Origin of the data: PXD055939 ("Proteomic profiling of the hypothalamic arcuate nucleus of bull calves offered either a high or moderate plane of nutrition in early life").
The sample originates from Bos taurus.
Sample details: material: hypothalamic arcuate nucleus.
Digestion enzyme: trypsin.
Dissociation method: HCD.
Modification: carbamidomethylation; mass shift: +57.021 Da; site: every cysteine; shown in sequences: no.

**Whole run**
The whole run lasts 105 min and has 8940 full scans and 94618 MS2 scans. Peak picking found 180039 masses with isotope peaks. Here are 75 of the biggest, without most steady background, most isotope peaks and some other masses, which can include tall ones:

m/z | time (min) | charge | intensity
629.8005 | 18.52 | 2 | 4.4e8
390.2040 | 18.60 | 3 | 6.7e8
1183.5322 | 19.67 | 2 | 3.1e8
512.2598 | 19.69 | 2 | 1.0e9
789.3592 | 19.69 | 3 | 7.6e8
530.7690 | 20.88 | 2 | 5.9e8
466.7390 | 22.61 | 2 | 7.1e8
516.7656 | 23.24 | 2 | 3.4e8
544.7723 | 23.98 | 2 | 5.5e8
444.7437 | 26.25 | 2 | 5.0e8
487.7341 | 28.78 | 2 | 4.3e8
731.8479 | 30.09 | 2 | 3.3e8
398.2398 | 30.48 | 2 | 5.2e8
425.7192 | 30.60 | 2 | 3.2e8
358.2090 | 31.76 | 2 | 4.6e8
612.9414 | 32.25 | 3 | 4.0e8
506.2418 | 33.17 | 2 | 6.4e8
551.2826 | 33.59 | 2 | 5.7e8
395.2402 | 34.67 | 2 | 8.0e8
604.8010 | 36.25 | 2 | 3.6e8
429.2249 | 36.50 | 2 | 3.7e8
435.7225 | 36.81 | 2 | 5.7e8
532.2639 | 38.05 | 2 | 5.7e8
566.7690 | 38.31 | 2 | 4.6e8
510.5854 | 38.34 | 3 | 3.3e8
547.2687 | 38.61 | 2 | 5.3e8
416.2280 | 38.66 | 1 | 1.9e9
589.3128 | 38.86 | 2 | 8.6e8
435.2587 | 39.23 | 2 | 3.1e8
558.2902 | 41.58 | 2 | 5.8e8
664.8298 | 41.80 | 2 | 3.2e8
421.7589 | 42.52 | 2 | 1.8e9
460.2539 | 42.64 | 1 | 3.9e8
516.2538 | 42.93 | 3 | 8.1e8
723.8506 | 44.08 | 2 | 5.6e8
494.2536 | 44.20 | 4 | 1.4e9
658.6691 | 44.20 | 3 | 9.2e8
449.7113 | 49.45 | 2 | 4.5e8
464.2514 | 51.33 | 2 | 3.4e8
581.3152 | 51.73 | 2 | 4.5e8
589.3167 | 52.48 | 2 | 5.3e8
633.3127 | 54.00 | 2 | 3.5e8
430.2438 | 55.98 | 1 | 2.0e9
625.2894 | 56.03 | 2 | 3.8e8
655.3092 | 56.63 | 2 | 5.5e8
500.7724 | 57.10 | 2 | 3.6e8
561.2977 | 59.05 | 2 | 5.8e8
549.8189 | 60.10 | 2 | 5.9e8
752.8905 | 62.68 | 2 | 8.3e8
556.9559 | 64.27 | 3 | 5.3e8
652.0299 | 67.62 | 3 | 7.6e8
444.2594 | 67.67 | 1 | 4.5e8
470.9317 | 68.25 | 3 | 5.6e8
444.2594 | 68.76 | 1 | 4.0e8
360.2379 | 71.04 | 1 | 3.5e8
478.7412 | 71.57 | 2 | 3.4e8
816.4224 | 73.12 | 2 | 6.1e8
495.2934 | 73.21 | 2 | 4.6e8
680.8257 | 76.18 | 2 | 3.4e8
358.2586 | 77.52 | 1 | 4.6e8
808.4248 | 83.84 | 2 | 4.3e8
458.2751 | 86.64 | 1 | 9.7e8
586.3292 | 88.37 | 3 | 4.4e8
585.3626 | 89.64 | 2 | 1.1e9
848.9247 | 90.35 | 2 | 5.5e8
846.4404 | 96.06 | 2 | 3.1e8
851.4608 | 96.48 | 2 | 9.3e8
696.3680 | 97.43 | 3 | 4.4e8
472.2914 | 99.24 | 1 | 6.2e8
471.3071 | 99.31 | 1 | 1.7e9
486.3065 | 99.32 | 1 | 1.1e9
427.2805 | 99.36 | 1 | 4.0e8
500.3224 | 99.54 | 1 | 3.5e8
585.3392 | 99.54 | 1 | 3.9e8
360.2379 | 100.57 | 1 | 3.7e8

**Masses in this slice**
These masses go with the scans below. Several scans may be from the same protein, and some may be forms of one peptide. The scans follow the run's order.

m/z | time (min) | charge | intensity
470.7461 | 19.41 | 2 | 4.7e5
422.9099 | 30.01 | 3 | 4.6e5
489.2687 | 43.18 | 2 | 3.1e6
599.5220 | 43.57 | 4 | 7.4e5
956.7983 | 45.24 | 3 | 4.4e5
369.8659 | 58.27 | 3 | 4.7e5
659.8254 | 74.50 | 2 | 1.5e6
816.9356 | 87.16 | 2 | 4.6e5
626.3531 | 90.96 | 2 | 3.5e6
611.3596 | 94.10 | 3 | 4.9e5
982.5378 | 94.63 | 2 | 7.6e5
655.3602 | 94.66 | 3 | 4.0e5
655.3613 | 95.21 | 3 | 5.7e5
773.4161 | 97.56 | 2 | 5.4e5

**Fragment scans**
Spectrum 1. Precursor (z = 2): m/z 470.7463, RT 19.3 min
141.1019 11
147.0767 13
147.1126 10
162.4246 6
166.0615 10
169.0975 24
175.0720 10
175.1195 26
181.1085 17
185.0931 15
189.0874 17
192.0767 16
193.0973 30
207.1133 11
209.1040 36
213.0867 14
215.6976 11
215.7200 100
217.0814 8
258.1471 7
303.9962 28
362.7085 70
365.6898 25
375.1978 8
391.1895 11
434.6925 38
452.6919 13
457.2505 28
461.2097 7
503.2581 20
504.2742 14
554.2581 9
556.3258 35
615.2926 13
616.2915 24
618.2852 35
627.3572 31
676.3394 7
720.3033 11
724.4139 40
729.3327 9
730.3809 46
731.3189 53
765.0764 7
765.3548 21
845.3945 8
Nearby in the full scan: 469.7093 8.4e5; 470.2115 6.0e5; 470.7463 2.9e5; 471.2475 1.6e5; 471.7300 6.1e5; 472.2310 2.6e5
Sequences that fit:
1. SEPAVGQPR (prob. 99%)
From: Sorbin and SH3 domain containing 2 (SORBS2, A0AAA9TK61)
Peaks accounted for:
- 175.1195: y1
- 189.0874: a2
- 217.0814: b2
- 362.7085: y7^2
- 457.2505: y4
- 556.3258: y5
- 627.3572: y6
- 724.4139: y7

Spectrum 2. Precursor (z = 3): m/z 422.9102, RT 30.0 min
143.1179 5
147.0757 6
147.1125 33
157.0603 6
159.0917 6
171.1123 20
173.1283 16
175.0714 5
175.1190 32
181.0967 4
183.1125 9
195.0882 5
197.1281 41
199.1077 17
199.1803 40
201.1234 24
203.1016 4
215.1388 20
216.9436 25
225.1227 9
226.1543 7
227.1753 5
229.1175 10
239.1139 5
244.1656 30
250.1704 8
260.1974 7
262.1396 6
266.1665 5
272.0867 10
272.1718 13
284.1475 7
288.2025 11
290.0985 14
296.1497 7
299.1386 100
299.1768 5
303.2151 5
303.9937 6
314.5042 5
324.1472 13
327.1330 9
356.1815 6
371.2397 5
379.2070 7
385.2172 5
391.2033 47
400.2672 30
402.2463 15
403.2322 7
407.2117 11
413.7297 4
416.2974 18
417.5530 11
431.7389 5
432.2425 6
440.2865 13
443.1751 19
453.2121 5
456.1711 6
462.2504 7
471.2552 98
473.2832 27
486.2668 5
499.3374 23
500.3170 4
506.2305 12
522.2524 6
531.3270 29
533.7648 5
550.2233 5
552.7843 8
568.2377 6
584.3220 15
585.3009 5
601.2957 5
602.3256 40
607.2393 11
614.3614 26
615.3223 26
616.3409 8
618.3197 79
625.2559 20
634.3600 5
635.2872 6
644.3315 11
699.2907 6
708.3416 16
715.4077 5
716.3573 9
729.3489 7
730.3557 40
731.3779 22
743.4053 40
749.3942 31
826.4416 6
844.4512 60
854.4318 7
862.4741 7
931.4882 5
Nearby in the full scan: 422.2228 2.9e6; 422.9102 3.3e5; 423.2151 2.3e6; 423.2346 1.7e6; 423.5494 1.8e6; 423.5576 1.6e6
Sequences that fit:
1. AAAPLQTVDRPK (prob. 90%)
From: Sorbin and SH3 domain containing 2 (SORBS2, A0AAA9TK61)
Peaks accounted for:
- 147.1125: y1
- 226.1543: y2-18
- 244.1656: y2
- 400.2672: y3
- 614.3614: y5
- 715.4077: y6
- 826.4416: y7-17

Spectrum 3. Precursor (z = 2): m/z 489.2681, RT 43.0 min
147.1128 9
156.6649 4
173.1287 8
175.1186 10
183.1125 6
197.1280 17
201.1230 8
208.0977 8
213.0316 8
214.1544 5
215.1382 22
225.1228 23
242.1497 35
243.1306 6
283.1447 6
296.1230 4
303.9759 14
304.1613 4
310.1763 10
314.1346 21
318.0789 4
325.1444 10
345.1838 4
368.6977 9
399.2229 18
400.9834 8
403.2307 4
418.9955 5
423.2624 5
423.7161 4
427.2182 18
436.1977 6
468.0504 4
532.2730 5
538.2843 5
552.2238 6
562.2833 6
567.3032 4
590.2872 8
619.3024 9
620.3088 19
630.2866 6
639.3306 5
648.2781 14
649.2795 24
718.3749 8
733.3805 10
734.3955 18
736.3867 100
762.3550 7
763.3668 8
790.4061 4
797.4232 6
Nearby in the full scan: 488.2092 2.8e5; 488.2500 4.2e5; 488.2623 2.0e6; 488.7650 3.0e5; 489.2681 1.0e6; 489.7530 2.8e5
Sequences that fit:
1. LQPTDIYK (prob. 99%)
From: Podocalyxin (PODXL, F1MLI8)
Peaks accounted for:
- 147.1128: y1
- 214.1544: a2
- 225.1228: b2-17
- 242.1497: b2
- 296.1230: internal PTD-18
- 310.1763: y2
- 314.1346: internal PTD
- 368.6977: y6^2
- 423.2624: y3
- 427.2182: internal PTDI
- 538.2843: y4
- 639.3306: y5
- 718.3749: y6-18
- 736.3867: y6

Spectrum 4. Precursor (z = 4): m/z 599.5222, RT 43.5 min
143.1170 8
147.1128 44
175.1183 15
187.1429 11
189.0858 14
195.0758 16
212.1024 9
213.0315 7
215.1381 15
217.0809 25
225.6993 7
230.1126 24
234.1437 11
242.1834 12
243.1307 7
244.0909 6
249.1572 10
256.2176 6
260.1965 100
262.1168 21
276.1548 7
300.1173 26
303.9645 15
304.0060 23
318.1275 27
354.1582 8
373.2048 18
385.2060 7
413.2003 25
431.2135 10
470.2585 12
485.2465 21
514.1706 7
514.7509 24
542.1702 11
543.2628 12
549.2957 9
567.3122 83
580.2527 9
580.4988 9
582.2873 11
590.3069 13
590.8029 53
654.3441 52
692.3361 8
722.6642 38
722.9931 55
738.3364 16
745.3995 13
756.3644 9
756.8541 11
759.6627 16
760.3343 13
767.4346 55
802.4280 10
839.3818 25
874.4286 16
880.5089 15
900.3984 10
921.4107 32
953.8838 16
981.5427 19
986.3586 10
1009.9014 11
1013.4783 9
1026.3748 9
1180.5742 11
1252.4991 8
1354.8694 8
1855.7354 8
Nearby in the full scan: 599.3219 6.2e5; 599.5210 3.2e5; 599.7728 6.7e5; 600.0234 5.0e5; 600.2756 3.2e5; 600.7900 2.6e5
Sequences that fit:
1. TQDECHIEMAPGSHAQEVDIK (prob. 90%)
From: Podocalyxin (PODXL, F1MLI8)
Peaks accounted for:
- 147.1128: y1
- 212.1024: b2-18
- 230.1126: b2
- 260.1965: y2
- 542.1702: internal DECH
- 582.2873: y11-17^2
- 590.8029: y11^2
- 722.6642: y19^3
- 722.9931: y19^3 isotope
- 756.3644: y14^2
- 802.4280: y7
- 1180.5742: y11
Apparently also in the isolation window: SETILSPPPEK, 2+, precursor 599.32. Ions: b2 217.0809, y2 276.1548, b3 318.1275, y3 373.2048, b4 431.2135, y4 470.2585, y5 567.3122, y6 654.3441, y7 767.4346, y8 880.5089

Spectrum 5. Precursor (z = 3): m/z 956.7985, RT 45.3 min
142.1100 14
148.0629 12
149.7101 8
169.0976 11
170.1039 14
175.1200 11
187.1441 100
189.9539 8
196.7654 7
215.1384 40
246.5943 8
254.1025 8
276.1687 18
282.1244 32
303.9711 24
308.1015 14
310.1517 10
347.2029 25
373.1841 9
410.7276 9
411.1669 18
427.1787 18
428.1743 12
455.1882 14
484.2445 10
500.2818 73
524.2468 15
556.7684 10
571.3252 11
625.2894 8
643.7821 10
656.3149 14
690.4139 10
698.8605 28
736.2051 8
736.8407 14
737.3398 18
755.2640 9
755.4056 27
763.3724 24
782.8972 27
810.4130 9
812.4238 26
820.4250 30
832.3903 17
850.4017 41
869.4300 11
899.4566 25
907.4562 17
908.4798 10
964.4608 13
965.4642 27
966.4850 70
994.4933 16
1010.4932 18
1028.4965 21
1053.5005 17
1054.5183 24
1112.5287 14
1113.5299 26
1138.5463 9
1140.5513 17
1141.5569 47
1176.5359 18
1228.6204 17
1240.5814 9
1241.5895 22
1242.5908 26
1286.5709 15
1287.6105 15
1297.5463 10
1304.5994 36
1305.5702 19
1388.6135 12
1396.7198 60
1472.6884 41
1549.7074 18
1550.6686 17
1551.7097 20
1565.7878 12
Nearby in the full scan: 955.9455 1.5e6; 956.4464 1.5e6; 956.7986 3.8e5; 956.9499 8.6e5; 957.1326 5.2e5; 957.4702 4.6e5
Sequences that fit:
1. TAHPADAVSPGGDQPAPASLESGPSAPGAQK (prob. 90%)
From: Coiled-coil domain containing 9 (CCDC9, F6QX85)
Peaks accounted for:
- 310.1517: b3
- 373.1841: b8-18^2
- 455.1882: internal PGGDQ
- 500.2818: y5
- 571.3252: y6
- 643.7821: b14-18^2
- 698.8605: y15^2
- 736.8407: b16^2
- 737.3398: b16^2 isotope
- 755.4056: y8
- 763.3724: b8
- 782.8972: y17^2
- 812.4238: y9
- 832.3903: b9-18
- 850.4017: b9
- 899.4566: y10
- 1010.4932: y11-18
- 1028.4965: y11
- 1053.5005: y23^2
- 1138.5463: y25^2
- 1140.5513: b25-18^2
- 1176.5359: b13
- 1228.6204: y13
- 1286.5709: b14-18
- 1304.5994: b14
- 1396.7198: y15
- 1472.6884: b16
- 1551.7097: b17-18

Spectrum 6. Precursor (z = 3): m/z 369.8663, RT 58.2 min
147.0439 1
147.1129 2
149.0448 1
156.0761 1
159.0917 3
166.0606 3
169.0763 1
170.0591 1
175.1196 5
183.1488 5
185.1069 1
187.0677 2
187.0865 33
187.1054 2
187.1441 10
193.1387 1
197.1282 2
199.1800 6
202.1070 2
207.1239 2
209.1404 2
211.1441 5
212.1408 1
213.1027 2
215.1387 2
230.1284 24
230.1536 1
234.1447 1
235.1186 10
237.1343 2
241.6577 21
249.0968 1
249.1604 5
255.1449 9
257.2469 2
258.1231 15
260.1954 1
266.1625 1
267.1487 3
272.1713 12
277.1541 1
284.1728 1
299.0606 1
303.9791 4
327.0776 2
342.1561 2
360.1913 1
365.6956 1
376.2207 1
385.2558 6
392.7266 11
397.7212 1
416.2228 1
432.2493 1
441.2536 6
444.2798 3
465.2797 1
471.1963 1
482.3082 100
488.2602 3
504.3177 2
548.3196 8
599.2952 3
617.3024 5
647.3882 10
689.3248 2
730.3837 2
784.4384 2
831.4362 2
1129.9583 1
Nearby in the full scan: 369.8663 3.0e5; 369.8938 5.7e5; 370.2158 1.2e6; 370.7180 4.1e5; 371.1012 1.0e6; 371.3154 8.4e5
Sequences that fit:
1. YLTLEGFHK (prob. 90%)
From: HECT domain E3 ubiquitin protein ligase 4 (HECTD4, A0A3Q1MH11)
Peaks accounted for:
- 147.1129: y1
- 249.1604: a2
- 266.1625: y2-18
- 267.1487: y2-17
- 277.1541: b2
- 284.1728: y2
- 360.1913: b3-18
- 365.6956: y6^2
- 416.2228: y7^2
- 488.2602: y4
- 599.2952: y5-18
- 617.3024: y5
- 730.3837: y6
- 831.4362: y7

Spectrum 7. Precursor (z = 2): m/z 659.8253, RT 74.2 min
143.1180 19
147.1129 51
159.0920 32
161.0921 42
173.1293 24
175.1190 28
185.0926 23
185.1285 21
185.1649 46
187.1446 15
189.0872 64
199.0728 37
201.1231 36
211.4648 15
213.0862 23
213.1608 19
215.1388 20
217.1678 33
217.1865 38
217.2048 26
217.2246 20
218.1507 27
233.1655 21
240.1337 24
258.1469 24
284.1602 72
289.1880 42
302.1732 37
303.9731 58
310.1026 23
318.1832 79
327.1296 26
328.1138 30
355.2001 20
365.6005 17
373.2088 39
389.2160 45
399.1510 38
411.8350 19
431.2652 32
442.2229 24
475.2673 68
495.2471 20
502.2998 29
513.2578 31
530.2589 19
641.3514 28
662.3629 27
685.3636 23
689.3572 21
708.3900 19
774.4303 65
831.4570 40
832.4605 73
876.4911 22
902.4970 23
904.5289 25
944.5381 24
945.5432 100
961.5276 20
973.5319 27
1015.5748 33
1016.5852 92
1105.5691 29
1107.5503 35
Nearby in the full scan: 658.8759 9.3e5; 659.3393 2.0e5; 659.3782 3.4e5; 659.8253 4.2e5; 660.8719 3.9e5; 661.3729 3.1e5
Sequences that fit:
1. ESEAQLWWAAK (prob. 99%)
From: Cilia and flagella associated protein 298 (CFAP298, F1MC22)
Peaks accounted for:
- 147.1129: y1
- 159.0920: immonium W
- 189.0872: a2
- 199.0728: b2-18
- 201.1231: y2-17
- 218.1507: y2
- 289.1880: y3
- 328.1138: b3-18
- 399.1510: b4-18
- 475.2673: y4
- 774.4303: y6
- 902.4970: y7
- 973.5319: y8

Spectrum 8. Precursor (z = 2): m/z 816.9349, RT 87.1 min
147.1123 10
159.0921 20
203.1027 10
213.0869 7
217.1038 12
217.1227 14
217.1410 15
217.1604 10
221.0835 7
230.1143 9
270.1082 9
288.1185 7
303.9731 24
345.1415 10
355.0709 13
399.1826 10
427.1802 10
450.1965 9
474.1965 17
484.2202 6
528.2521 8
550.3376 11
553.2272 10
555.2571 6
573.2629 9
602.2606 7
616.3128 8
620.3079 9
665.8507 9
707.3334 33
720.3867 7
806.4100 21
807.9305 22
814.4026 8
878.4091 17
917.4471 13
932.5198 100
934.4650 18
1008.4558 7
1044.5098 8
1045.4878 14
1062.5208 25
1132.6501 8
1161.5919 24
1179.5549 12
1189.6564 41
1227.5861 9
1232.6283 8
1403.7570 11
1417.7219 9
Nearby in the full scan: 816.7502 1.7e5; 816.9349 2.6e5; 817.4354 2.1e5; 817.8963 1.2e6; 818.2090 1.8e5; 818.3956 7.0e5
Sequences that fit:
1. QTDVGSLPVADVLYR (prob. 90%)
From: HECT domain E3 ubiquitin protein ligase 4 (HECTD4, A0A3Q1MH11)
Peaks accounted for:
- 213.0869: b2-17
- 230.1143: b2
- 345.1415: b3
- 427.1802: b4-17
- 550.3376: y4
- 807.9305: prec-18^2
- 932.5198: y8
- 1132.6501: y10
- 1189.6564: y11
- 1403.7570: y13
Apparently also in the isolation window: ASEWVQQVSGLMDGK, 2+, precursor 817.89. Ions: y1 147.1123, b3 288.1185, b4 474.1965, y6 620.3079, y8 806.4100, y9 934.4650, y10 1062.5208, y11 1161.5919

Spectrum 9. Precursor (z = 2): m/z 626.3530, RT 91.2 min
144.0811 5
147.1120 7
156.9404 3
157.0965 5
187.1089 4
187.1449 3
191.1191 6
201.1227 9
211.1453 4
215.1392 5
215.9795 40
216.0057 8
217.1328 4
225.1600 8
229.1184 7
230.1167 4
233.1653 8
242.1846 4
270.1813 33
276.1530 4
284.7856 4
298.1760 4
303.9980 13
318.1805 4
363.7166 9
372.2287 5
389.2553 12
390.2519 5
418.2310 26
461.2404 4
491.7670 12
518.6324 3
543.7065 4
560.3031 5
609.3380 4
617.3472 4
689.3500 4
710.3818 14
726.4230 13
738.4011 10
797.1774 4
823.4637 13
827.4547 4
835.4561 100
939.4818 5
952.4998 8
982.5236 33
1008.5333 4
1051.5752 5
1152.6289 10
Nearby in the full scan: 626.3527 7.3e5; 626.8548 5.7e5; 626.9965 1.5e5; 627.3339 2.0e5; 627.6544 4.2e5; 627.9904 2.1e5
Sequences that fit:
1. VGIFPISYVEK (prob. 99%)
From: Sorbin and SH3 domain containing 2 (SORBS2, A0AAA9TK61)
Peaks accounted for:
- 147.1120: y1
- 157.0965: b2
- 201.1227: internal IS
- 211.1453: internal PI
- 229.1184: internal VE
- 242.1846: a3
- 270.1813: b3
- 276.1530: y2
- 298.1760: internal PIS
- 318.1805: internal GIF
- 418.2310: y7^2
- 461.2404: internal PISY
- 491.7670: y8^2
- 560.3031: internal PISYV
- 617.3472: prec-18^2
- 689.3500: internal PISYVE
- 738.4011: y6
- 835.4561: y7
- 982.5236: y8
- 1152.6289: y10

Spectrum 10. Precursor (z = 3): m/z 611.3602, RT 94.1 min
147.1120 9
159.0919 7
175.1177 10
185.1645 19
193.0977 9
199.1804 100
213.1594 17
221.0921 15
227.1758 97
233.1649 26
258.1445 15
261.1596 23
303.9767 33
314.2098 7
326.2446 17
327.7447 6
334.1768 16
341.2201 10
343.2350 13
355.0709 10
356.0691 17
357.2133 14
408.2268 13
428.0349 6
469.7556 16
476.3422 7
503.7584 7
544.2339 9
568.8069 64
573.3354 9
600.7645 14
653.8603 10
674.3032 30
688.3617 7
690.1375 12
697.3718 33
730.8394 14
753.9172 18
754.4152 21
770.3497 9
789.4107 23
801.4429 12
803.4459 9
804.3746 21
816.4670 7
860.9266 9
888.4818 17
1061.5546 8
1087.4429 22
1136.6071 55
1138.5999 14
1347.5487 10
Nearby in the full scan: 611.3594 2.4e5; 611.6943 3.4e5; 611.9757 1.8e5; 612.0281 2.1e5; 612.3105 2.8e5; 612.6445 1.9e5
Sequences that fit:
1. LLVISGIPTHLDEGIVR (prob. 99%)
From: HECT domain E3 ubiquitin protein ligase 4 (HECTD4, A0A3Q1MH11)
Peaks accounted for:
- 175.1177: y1
- 185.1645: internal LV-28
- 199.1804: a2
- 213.1594: internal LV
- 227.1758: b2
- 258.1445: internal ISG
- 326.2446: b3
- 357.2133: internal VISG
- 469.7556: y8^2
- 568.8069: y10^2
- 573.3354: y5
- 653.8603: y12^2
- 688.3617: y6
- 697.3718: y13^2
- 753.9172: y14^2
- 754.4152: y14^2 isotope
- 801.4429: y7
- 803.4459: y15^2
- 1136.6071: y10

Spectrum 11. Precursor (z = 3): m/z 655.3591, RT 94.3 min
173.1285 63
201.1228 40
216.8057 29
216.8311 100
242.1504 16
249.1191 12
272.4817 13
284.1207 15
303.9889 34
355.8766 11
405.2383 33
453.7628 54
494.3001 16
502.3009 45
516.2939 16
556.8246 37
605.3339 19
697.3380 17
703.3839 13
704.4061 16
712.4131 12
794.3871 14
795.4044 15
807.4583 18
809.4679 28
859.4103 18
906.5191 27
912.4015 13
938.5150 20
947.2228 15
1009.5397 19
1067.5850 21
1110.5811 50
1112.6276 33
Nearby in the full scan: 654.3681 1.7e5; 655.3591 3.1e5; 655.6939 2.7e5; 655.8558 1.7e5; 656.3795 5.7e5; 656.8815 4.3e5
Sequences that fit:
1. DASSPVPPPPIPPPVPPFR (prob. 90%)
From: Sorbin and SH3 domain containing 2 (SORBS2, A0AAA9TK61)
Peaks accounted for:
- 405.2383: y7^2
- 453.7628: y8^2
- 502.3009: internal PPPPI
- 516.2939: y4
- 704.4061: y13^2
- 712.4131: y6
- 809.4679: y7
- 906.5191: y8
Apparently also in the isolation window: TVTAMDVVYALK, 2+, precursor 655.85. Ions: b2 201.1228, y4 494.3001, y7 807.4583, y9 1009.5397, y10 1110.5811

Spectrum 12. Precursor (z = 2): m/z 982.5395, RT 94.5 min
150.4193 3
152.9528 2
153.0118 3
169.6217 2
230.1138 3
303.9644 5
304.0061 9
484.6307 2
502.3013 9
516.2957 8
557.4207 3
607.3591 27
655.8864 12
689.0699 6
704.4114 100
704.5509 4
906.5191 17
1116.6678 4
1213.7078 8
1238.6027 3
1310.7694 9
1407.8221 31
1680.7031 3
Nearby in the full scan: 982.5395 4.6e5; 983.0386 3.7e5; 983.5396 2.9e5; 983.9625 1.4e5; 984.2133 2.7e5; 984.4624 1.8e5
The same neutral mass as scan 11, in a different charge state and at about the same time. Shared peaks include that scan's y4, y8 and y13^2.
Sequences that fit:
1. DASSPVPPPPIPPPVPPFR (prob. 90%)
From: Sorbin and SH3 domain containing 2 (SORBS2, A0AAA9TK61)
Peaks accounted for:
- 502.3013: internal PPPPI
- 516.2957: y4
- 607.3591: y11^2
- 655.8864: y12^2
- 704.4114: y13^2
- 906.5191: y8
- 1116.6678: y10
- 1213.7078: y11
- 1310.7694: y12
- 1407.8221: y13

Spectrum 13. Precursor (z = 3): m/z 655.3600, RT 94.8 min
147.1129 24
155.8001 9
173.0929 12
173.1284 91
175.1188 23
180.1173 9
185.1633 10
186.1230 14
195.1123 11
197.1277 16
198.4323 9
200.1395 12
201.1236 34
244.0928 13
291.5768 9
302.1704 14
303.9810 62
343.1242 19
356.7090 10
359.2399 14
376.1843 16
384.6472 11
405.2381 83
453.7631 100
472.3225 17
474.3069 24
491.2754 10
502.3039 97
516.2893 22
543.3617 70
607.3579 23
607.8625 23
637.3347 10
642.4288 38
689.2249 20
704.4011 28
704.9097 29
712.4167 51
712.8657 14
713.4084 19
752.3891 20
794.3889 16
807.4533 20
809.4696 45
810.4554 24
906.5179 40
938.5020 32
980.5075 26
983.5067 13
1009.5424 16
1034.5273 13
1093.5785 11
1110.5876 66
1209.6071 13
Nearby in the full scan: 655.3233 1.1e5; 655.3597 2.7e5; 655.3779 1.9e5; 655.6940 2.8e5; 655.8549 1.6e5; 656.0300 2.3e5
Same precursor as scan 11. The peaks in common include scan 11's y4, y6, y7, y7^2, y8, y8^2 and y13^2.
Sequences that fit:
1. DASSPVPPPPIPPPVPPFR (prob. 90%)
From: Sorbin and SH3 domain containing 2 (SORBS2, A0AAA9TK61)
Peaks accounted for:
- 175.1188: y1
- 343.1242: b4-18
- 356.7090: y6^2
- 405.2381: y7^2
- 453.7631: y8^2
- 502.3039: internal PPPPI
- 516.2893: y4
- 607.3579: y11^2
- 607.8625: y11^2 isotope
- 704.4011: y13^2
- 712.4167: y6
- 809.4696: y7
- 906.5179: y8

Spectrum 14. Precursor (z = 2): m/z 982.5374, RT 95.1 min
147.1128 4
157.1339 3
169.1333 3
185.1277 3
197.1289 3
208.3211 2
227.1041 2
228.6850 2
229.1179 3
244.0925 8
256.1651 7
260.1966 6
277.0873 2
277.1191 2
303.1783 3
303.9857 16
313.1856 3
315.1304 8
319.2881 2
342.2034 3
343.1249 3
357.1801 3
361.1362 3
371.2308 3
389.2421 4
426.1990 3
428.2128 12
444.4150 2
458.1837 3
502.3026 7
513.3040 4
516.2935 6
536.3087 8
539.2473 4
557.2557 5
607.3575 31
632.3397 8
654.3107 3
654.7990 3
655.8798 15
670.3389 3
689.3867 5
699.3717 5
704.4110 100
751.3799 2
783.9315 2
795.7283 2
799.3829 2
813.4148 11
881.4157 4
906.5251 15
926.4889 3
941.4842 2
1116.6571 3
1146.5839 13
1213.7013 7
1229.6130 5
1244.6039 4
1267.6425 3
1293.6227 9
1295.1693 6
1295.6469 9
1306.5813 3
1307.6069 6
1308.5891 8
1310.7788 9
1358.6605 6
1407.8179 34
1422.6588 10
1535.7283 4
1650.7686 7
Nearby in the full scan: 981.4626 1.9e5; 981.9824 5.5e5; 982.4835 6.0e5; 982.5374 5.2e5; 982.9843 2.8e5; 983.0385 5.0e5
Same neutral mass as scan 13, in a different charge state and at about the same time. Recurring here: that scan's y4, y8, y11^2 and y13^2.
Sequences that fit:
1. DASSPVPPPPIPPPVPPFR (prob. 90%)
From: Sorbin and SH3 domain containing 2 (SORBS2, A0AAA9TK61)
Peaks accounted for:
- 169.1333: internal PV-28
- 197.1289: internal PV
- 343.1249: b4-18
- 361.1362: b4
- 458.1837: b5
- 502.3026: internal PPPPI
- 516.2935: y4
- 539.2473: b6-18
- 557.2557: b6
- 607.3575: y11^2
- 654.3107: b7
- 655.8798: y12^2
- 704.4110: y13^2
- 906.5251: y8
- 1116.6571: y10
- 1213.7013: y11
- 1407.8179: y13
Apparently also in the isolation window: IAQDLEM[Oxidation]YGINYFEIK, 2+, precursor 981.98. Ions: y1 147.1128, b2 185.1277, y2 260.1966, b3 313.1856, y3 389.2421, b4 428.2128, y4 536.3087, b6 670.3389, y5 699.3717, y6 813.4148, y9 1146.5839, y10 1293.6227, y11 1422.6588, y13 1650.7686

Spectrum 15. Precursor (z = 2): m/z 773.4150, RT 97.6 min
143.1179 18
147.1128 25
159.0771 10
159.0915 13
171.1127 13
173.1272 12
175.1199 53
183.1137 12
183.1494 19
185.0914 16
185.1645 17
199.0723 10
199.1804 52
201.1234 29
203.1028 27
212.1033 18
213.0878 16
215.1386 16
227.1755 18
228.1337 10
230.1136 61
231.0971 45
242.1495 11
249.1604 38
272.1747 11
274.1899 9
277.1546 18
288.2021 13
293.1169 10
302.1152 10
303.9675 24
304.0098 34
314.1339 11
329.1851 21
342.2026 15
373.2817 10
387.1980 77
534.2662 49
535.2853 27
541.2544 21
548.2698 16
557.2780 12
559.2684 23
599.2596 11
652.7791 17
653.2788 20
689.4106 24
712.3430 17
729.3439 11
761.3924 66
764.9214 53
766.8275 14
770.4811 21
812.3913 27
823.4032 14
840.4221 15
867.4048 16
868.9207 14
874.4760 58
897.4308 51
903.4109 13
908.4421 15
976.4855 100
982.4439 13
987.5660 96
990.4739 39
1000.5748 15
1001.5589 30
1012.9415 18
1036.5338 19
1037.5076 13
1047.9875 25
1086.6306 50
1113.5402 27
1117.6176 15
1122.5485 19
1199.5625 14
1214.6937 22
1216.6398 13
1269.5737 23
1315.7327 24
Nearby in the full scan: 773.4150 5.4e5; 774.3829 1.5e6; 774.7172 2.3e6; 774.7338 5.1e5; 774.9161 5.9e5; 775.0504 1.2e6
Sequences that fit:
1. TETQVLLNLFPDR (prob. 99%)
From: N6-Methyl-AMP deaminase (MAPDA, Q0VC13)
Peaks accounted for:
- 175.1199: y1
- 203.1028: a2
- 213.0878: b2-18
- 231.0971: b2
- 314.1339: b3-18
- 387.1980: y3
- 534.2662: y4
- 541.2544: b5-18
- 559.2684: b5
- 761.3924: y6
- 874.4760: y7
- 987.5660: y8
- 1086.6306: y9
- 1214.6937: y10
- 1315.7327: y11

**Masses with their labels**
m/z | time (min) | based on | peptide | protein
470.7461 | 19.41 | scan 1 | SEPAVGQPR | SORBS2
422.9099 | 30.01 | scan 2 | AAAPLQTVDRPK | SORBS2
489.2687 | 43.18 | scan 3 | LQPTDIYK | PODXL
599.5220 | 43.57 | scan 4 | TQDECHIEMAPGSHAQEVDIK | PODXL
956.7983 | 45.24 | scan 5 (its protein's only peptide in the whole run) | TAHPADAVSPGGDQPAPASLESGPSAPGAQK | CCDC9 (rests on one peptide)
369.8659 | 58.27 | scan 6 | YLTLEGFHK | HECTD4
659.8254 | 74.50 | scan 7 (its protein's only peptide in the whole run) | ESEAQLWWAAK | CFAP298 (rests on one peptide)
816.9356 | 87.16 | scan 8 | QTDVGSLPVADVLYR | HECTD4
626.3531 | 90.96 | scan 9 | VGIFPISYVEK | SORBS2
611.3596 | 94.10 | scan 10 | LLVISGIPTHLDEGIVR | HECTD4
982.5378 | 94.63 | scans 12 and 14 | DASSPVPPPPIPPPVPPFR | SORBS2
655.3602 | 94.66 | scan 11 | DASSPVPPPPIPPPVPPFR | SORBS2
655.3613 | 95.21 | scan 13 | DASSPVPPPPIPPPVPPFR | SORBS2
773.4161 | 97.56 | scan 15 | TETQVLLNLFPDR | MAPDA

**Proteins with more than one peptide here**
- Scans 1, 2, 9, 11, 12, 13 and 14: 4 peptides of Sorbin and SH3 domain containing 2 (SORBS2, A0AAA9TK61). These scans cover residues 3-14, 67-85, 163-171 and 813-823 of its 1005 residues.
- Scans 3 and 4: 2 peptides of Podocalyxin (PODXL, F1MLI8). These scans cover residues 339-359 and 367-374 of its 505 residues.
- Scans 6, 8 and 10: 3 peptides of HECT domain E3 ubiquitin protein ligase 4 (HECTD4, A0A3Q1MH11). These scans cover residues 248-262, 3407-3423 and 3838-3846 of its 4427 residues.